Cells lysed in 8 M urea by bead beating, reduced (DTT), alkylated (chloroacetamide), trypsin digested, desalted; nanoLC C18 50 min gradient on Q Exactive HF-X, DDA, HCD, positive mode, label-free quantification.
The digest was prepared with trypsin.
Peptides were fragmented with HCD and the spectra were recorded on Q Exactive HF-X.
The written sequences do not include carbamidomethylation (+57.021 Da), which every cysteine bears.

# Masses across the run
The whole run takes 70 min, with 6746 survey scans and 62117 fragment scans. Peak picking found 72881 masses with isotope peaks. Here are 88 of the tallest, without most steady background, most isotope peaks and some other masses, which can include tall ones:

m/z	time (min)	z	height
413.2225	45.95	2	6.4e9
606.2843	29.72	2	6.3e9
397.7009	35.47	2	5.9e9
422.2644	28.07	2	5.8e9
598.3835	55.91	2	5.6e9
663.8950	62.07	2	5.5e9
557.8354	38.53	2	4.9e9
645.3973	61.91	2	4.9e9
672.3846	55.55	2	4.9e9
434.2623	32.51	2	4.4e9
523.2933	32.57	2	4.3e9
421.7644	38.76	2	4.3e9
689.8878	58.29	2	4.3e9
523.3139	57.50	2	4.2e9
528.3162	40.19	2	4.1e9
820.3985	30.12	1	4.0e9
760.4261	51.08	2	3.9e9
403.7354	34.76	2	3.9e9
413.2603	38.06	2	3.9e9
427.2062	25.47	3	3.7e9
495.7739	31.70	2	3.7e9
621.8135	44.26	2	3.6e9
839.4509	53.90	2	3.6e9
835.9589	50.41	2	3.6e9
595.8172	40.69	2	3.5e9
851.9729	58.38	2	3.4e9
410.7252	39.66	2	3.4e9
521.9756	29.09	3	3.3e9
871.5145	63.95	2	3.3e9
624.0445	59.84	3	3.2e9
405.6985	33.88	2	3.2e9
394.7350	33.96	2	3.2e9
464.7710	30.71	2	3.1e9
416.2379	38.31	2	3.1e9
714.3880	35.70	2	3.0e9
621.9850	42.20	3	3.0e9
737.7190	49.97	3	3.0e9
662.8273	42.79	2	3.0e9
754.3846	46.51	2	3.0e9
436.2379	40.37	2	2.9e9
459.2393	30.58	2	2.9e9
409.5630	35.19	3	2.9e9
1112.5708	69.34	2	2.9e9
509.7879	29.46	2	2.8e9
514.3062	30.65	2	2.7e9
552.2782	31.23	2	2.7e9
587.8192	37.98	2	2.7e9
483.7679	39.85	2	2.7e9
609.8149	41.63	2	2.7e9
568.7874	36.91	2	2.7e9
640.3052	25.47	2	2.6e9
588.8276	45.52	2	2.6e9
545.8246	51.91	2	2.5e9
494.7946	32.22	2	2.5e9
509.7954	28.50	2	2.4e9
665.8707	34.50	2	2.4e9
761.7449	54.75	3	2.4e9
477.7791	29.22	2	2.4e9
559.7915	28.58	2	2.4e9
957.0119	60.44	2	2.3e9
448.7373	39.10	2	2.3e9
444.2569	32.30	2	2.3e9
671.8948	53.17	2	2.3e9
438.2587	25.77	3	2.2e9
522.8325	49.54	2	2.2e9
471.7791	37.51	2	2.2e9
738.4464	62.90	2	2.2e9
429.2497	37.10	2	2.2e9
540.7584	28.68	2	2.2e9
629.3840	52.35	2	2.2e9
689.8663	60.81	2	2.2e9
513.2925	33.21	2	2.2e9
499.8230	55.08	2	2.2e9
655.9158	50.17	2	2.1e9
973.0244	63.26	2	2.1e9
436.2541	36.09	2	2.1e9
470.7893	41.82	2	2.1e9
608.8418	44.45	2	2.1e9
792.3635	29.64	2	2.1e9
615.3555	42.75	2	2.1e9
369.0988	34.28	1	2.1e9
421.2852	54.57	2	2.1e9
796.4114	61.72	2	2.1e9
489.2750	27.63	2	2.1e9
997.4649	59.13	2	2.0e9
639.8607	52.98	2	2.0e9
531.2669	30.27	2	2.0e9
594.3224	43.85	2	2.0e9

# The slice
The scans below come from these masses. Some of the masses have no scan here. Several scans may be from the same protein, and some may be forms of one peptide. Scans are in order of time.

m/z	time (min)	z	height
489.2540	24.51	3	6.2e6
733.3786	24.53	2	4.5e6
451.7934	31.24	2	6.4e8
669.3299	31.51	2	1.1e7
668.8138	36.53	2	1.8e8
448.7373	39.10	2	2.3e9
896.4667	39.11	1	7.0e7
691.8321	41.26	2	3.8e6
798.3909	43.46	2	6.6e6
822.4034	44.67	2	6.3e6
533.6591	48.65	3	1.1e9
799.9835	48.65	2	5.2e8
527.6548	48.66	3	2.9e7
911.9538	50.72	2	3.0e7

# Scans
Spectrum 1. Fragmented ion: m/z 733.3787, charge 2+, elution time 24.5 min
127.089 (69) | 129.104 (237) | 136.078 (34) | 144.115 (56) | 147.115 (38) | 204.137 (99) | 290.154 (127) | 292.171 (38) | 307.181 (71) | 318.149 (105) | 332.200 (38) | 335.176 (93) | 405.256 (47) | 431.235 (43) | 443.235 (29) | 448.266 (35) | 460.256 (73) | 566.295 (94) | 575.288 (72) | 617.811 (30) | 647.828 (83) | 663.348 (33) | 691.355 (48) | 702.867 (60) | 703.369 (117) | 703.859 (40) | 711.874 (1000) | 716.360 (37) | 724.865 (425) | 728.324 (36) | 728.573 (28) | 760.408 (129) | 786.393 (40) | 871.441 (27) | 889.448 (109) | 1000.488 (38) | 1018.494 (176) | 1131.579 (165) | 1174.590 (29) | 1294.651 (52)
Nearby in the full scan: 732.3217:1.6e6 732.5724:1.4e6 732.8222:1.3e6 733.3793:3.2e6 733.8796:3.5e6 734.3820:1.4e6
Identified fragments: 129.104 [y1-H2O], 136.078 [Y immonium], 144.115 [a1], 147.115 [y1], 204.137 [y2], 307.181 [a2], 318.149 [b2-NH3], 332.200 [y3], 335.176 [b2], 431.235 [b3-NH3], 443.235 [y4-NH3], 448.266 [b3], 460.256 [y4], 566.295 [y10^2], 575.288 [y5], 647.828 [y11^2], 724.865 [parent-NH3^2], 760.408 [y7], 871.441 [y8-H2O], 889.448 [y8], 1000.488 [y9-H2O], 1018.494 [y9], 1131.579 [y10], 1294.651 [y11]
Call: [+43.0058]-KYIEEGKDQQGK
Probability: 0.90
Source protein: Fructose-1,6-bisphosphate aldolase, class II (fba, A0A2R7ZQQ4)

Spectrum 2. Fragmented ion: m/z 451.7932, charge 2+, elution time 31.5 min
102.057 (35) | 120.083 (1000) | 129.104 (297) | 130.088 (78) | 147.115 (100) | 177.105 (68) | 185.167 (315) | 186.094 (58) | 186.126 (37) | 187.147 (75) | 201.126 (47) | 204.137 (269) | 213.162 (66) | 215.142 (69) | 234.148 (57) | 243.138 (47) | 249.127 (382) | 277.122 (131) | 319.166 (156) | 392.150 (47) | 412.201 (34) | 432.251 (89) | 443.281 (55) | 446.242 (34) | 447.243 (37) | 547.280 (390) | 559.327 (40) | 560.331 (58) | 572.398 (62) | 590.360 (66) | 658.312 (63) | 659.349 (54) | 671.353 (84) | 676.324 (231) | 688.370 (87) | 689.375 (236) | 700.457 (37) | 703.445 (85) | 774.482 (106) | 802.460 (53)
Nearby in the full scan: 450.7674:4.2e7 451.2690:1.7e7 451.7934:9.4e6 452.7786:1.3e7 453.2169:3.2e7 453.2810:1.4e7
Identified fragments: 129.104 [y1-H2O], 130.088 [y1-NH3], 147.115 [y1], 234.148 [y2], 443.281 [parent-NH3^2], 590.360 [y6], 703.445 [y7], 774.482 [y8]
Call: KAISLGVSK
Probability: 0.90
Source protein: Fructose-1,6-bisphosphate aldolase, class II (fba, A0A2R7ZQQ4)

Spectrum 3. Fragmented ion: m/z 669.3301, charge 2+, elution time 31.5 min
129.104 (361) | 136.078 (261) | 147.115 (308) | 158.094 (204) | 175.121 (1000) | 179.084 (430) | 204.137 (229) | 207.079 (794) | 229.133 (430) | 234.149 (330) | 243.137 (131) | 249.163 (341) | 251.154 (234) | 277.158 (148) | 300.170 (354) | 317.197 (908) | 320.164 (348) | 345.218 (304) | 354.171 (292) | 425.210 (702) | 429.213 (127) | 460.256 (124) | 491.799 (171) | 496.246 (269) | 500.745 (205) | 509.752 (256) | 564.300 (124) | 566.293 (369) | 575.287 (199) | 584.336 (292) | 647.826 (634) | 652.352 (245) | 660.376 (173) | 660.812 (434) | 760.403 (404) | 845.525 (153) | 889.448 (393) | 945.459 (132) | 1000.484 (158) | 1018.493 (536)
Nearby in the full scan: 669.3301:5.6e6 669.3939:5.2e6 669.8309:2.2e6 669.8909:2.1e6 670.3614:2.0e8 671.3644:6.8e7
Against scan 1, the neutral mass is about 128.10 Da lighter. Shared peaks include scan 1's y1, y2, y4, y5, y7, y8, y9 and y10^2. Moved by the same mass: scan 1's b2 to 207.079 (b1 here), b3 to 320.164 (b2 here).
Identified fragments: 129.104 [y1-H2O], 136.078 [Y immonium], 147.115 [y1], 179.084 [a1], 204.137 [y2], 207.079 [b1], 243.137 [int(IE)], 320.164 [b2], 429.213 [int(GKDQ)], 460.256 [y4], 500.745 [y9-H2O^2], 509.752 [y9^2], 566.293 [y10^2], 575.287 [y5], 660.812 [parent-NH3^2], 760.403 [y7], 889.448 [y8], 1000.484 [y9-H2O], 1018.493 [y9]
Call: [+43.0058]-YIEEGKDQQGK
Probability: 0.80
Not ruled out: other 0.20
Source protein: Fructose-1,6-bisphosphate aldolase, class II (fba, A0A2R7ZQQ4), if the peptide is right

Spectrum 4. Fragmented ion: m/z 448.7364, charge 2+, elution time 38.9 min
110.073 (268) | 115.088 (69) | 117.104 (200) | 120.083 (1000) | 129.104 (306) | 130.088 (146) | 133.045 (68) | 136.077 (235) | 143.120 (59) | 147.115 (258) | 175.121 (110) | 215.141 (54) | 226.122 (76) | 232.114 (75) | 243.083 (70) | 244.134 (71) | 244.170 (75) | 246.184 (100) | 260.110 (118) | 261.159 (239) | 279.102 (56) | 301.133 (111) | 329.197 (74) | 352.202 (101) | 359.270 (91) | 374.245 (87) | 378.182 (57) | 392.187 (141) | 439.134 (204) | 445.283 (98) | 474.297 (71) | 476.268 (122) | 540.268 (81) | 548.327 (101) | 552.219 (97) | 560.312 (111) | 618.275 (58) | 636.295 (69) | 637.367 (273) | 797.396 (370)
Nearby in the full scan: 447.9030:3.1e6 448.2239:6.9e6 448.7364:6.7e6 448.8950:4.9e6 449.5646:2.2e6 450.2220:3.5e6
Identified fragments: 129.104 [y1-H2O], 130.088 [y1-NH3], 133.045 [C(cam) immonium], 136.077 [Y immonium], 147.115 [y1], 232.114 [a2], 246.184 [y2], 260.110 [b2], 359.270 [y3], 392.187 [int(YDL)], 439.134 [int(CYD)], 474.297 [y4], 552.219 [int(CYDL)], 637.367 [y5], 797.396 [y6]
Call: VCYDLVK
Probability: 0.99
Source protein: Fructose-1,6-bisphosphate aldolase, class II (fba, A0A2R7ZQQ4)

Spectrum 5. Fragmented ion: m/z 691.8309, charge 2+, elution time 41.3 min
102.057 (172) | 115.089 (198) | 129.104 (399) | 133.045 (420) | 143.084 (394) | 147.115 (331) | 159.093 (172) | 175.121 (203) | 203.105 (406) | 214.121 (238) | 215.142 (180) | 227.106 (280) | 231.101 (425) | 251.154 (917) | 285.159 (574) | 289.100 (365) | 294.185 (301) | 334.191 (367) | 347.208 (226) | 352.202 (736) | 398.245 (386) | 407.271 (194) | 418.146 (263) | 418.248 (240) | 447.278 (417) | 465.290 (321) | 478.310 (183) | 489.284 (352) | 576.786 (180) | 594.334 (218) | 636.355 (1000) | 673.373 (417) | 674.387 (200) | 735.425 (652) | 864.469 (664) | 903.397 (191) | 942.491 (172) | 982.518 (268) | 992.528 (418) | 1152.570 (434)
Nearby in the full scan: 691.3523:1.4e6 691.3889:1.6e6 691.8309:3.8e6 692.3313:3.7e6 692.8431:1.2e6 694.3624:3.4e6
Identified fragments: 102.057 [E immonium], 133.045 [C(cam) immonium], 175.121 [y1], 203.105 [a2], 214.121 [int(AAA)], 231.101 [b2], 347.208 [y3], 418.146 [int(ECQ)], 418.248 [y4], 489.284 [y5], 576.786 [y10^2], 636.355 [y6], 735.425 [y7], 864.469 [y8], 992.528 [y9], 1152.570 [y10]
Call: TECQEVFAAATR
Probability: 0.99
Source protein: Fructose-1,6-bisphosphate aldolase, class II (fba, A0A2R7ZQQ4)

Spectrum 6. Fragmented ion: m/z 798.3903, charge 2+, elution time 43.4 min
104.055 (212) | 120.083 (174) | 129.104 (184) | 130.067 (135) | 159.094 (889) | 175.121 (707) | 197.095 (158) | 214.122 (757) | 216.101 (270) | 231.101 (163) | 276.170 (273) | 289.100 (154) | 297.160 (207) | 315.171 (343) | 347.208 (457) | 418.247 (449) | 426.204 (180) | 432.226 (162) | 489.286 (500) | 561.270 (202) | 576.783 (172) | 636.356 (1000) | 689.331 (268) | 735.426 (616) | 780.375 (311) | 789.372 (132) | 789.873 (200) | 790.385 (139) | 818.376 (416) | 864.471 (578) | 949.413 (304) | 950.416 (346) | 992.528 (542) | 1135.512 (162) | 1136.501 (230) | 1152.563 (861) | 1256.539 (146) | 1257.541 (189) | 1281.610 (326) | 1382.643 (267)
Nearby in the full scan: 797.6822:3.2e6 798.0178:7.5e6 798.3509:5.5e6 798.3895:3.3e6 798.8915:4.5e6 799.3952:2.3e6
Compared with scan 5, the neutral mass is about 213.12 Da heavier. The peaks in common include that scan's y4, y5, y6, y7, y8, y9, y10 and y10^2.
Identified fragments: 120.083 [F immonium], 175.121 [y1], 197.095 [b2-NH3], 214.122 [b2], 216.101 [int(NT)], 231.101 [int(TE)], 276.170 [y2], 289.100 [int(CQ)], 297.160 [b3-H2O], 315.171 [b3], 347.208 [y3], 418.247 [y4], 426.204 [b4-H2O], 489.286 [y5], 576.783 [y10^2], 636.356 [y6], 735.426 [y7], 789.873 [parent-NH3^2], 864.471 [y8], 992.528 [y9], 1152.563 [y10], 1281.610 [y11]
Call: VNTECQEVFAAATR
Probability: 0.99
Source protein: Fructose-1,6-bisphosphate aldolase, class II (fba, A0A2R7ZQQ4)

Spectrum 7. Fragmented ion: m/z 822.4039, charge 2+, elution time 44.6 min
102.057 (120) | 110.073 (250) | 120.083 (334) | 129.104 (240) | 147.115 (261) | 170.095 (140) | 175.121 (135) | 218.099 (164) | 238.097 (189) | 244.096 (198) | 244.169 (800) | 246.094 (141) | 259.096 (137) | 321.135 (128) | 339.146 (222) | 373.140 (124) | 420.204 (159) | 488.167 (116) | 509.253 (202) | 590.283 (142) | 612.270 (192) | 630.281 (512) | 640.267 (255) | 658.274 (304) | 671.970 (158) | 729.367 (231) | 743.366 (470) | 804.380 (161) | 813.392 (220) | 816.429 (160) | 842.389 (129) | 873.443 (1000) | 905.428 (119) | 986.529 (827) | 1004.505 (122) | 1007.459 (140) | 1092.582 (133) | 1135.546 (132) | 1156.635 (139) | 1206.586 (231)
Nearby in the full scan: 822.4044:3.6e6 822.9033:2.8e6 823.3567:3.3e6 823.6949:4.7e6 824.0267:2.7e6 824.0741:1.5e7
Identified fragments: 102.057 [E immonium], 129.104 [y1-H2O], 147.115 [y1], 244.096 [b3], 244.169 [y2], 259.096 [int(EE)], 373.140 [b4], 488.167 [b5], 630.281 [a7], 640.267 [b7-H2O], 658.274 [b7], 813.392 [parent-H2O^2], 873.443 [y9], 986.529 [y10], 1156.635 [y12]
Call: GGEEDGIIGSGELADPK
Probability: 0.99
Source protein: Fructose-1,6-bisphosphate aldolase, class II (fba, A0A2R7ZQQ4)

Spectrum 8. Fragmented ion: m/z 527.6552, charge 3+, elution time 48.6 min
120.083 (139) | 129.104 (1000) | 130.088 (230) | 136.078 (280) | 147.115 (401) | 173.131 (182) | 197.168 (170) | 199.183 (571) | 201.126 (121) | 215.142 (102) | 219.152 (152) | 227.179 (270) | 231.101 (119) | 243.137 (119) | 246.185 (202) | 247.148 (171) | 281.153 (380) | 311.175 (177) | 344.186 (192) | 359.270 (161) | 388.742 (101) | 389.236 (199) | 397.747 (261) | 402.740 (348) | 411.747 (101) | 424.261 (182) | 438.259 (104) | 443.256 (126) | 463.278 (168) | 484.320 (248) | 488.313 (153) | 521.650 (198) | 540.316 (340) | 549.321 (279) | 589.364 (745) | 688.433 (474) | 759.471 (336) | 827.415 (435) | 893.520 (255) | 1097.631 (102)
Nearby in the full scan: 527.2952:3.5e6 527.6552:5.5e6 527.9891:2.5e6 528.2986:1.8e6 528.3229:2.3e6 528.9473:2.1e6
Identified fragments: 129.104 [y1-H2O], 130.088 [y1-NH3], 147.115 [y1], 173.131 [int(VT-CO)], 199.183 [int(LL-CO)], 201.126 [int(VT)], 215.142 [int(LE-CO)], 227.179 [int(LL)], 231.101 [int(TE)], 243.137 [int(LE)], 246.185 [y2], 344.186 [int(TEL)], 359.270 [y3], 402.740 [b8-H2O^2], 411.747 [b8^2], 438.259 [b9-H2O^2], 443.256 [int(VTEL)], 463.278 [y9-H2O^2], 484.320 [b4], 488.313 [y4], 521.650 [parent-H2O^3], 540.316 [y11-H2O^2], 549.321 [y11^2], 589.364 [y5], 688.433 [y6], 759.471 [y7], 893.520 [b9], 1097.631 [y11]
Call: KLLEPGT[-18.0106]TAVTELVK
Probability: 0.45
Not ruled out: KLLEPGTT[-18.0106]AVTELVK 0.45
Source protein: Fructose-1,6-bisphosphate aldolase, class II (fba, A0A2R7ZQQ4)

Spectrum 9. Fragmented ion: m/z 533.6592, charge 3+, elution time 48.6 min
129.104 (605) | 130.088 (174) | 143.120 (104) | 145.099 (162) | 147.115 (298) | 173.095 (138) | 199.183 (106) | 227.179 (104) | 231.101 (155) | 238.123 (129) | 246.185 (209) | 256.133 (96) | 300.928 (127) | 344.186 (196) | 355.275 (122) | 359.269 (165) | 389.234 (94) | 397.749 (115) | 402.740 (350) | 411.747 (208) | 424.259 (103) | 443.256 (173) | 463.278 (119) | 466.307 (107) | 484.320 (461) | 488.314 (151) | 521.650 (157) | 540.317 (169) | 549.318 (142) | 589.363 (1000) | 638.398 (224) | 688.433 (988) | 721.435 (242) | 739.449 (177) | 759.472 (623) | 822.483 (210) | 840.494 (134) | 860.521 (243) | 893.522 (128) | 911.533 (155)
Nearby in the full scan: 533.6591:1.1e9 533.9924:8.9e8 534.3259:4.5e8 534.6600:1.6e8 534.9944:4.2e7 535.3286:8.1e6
Identified fragments: 129.104 [y1-H2O], 130.088 [y1-NH3], 145.099 [int(TA-CO)], 147.115 [y1], 173.095 [int(TA)], 199.183 [int(LL-CO)], 227.179 [int(LL)], 231.101 [int(TE)], 238.123 [int(PGT-H2O)], 246.185 [y2], 256.133 [int(PGT)], 344.186 [int(TEL)], 355.275 [b3], 359.269 [y3], 411.747 [b8-H2O^2], 443.256 [int(VTEL)], 466.307 [b4-H2O], 484.320 [b4], 488.314 [y4], 549.318 [y11-H2O^2], 589.363 [y5], 638.398 [b6], 688.433 [y6], 721.435 [b7-H2O], 739.449 [b7], 759.472 [y7], 822.483 [b8-H2O], 840.494 [b8], 860.521 [y8], 893.522 [b9-H2O], 911.533 [b9]
Call: KLLEPGTTAVTELVK
Probability: 0.99
Source protein: Fructose-1,6-bisphosphate aldolase, class II (fba, A0A2R7ZQQ4)

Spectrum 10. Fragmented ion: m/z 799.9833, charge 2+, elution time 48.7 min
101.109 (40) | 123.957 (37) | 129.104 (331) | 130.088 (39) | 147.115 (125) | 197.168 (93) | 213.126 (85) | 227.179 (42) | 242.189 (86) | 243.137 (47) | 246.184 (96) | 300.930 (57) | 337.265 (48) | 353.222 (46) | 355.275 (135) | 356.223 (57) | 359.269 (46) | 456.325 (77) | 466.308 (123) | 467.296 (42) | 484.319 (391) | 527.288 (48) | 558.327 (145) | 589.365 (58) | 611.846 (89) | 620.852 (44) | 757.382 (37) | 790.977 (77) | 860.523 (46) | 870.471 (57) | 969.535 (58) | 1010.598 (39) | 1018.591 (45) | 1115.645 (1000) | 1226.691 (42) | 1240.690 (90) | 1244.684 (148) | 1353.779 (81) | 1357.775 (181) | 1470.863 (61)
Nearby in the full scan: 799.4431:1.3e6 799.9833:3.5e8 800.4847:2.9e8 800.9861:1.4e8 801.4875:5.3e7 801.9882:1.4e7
The same neutral mass as scan 9, in a different charge state and at about the same time. Shared peaks include scan 9's b3, b4, y1, y2, y3, y5 and y8.
Identified fragments: 101.109 [a1], 129.104 [y1-H2O], 130.088 [y1-NH3], 147.115 [y1], 227.179 [int(LL)], 242.189 [b2], 243.137 [int(LE)], 246.184 [y2], 337.265 [b3-H2O], 355.275 [b3], 356.223 [int(LLE)], 359.269 [y3], 456.325 [a4], 466.308 [b4-H2O], 467.296 [b4-NH3], 484.319 [b4], 527.288 [int(PGTTAV)], 558.327 [y11^2], 589.365 [y5], 611.846 [b12-H2O^2], 620.852 [b12^2], 790.977 [parent-H2O^2], 860.523 [y8], 1010.598 [b10], 1018.591 [y10], 1115.645 [y11], 1226.691 [y12-H2O], 1240.690 [b12], 1244.684 [y12], 1353.779 [b13], 1357.775 [y13], 1470.863 [y14]
Call: KLLEPGTTAVTELVK
Probability: 0.99
Source protein: Fructose-1,6-bisphosphate aldolase, class II (fba, A0A2R7ZQQ4)

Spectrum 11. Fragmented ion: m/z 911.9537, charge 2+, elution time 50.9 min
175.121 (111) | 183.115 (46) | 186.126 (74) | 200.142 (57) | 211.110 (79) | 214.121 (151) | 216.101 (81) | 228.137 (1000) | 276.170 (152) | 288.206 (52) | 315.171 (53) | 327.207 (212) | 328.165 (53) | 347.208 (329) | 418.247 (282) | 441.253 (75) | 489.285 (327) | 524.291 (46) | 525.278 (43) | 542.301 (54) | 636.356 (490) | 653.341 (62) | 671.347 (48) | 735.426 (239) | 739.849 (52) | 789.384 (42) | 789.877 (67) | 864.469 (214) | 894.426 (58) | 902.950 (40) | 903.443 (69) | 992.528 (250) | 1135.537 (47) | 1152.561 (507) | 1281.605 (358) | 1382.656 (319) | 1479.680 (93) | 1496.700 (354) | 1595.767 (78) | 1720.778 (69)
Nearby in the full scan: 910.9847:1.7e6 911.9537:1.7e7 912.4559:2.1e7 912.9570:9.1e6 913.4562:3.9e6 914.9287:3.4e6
Compared with scan 6, this peptide measures about 227.13 Da heavier. Recurring here: that scan's y4, y5, y6, y7, y8, y9, y10 and y11. Shifted by that mass: that scan's b2 to 441.253 (b4 here), b3 to 542.301 (b5 here).
Identified fragments: 175.121 [y1], 186.126 [int(NV-CO)], 200.142 [a2], 211.110 [b2-NH3], 214.121 [int(NV)], 216.101 [int(NT)], 228.137 [b2], 276.170 [y2], 315.171 [int(VNT)], 327.207 [b3], 328.165 [int(NVN)], 347.208 [y3], 418.247 [y4], 441.253 [b4], 489.285 [y5], 524.291 [b5-H2O], 525.278 [b5-NH3], 542.301 [b5], 636.356 [y6], 653.341 [b6-H2O], 671.347 [b6], 735.426 [y7], 739.849 [y13-H2O^2], 789.384 [y14-H2O^2], 789.877 [y14-NH3^2], 864.469 [y8], 902.950 [parent-H2O^2], 903.443 [parent-NH3^2], 992.528 [y9], 1135.537 [y10-NH3], 1152.561 [y10], 1281.605 [y11], 1382.656 [y12], 1479.680 [y13-NH3], 1496.700 [y13], 1595.767 [y14]
Call: INVNTECQEVFAAATR
Probability: 0.99
Source protein: Fructose-1,6-bisphosphate aldolase, class II (fba, A0A2R7ZQQ4)

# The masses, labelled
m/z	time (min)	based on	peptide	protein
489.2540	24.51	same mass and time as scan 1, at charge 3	[+43.0058]-KYIEEGKDQQGK	fba
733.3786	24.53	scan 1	[+43.0058]-KYIEEGKDQQGK	fba
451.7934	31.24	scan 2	KAISLGVSK	fba
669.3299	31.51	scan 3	[+43.0058]-YIEEGKDQQGK (uncertain)	fba, if the peptide is right
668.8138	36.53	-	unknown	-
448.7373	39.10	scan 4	VCYDLVK	fba
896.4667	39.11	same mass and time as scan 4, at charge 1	VCYDLVK	fba
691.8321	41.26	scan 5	TECQEVFAAATR	fba
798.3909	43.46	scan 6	VNTECQEVFAAATR	fba
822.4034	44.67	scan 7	GGEEDGIIGSGELADPK	fba
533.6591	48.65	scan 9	KLLEPGTTAVTELVK	fba
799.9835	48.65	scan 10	KLLEPGTTAVTELVK	fba
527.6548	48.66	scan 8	KLLEPGT[-18.0106]TAVTELVK (site uncertain)	fba
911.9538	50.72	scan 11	INVNTECQEVFAAATR	fba

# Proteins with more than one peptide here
- Scans 1, 2, 4, 5, 6, 7, 8, 9, 10 and 11: 8 peptides of Fructose-1,6-bisphosphate aldolase, class II (fba, A0A2R7ZQQ4). These scans cover residues 62-68, 141-157, 221-257 and 263-277 of its 289 residues. Scan 3 may belong here too.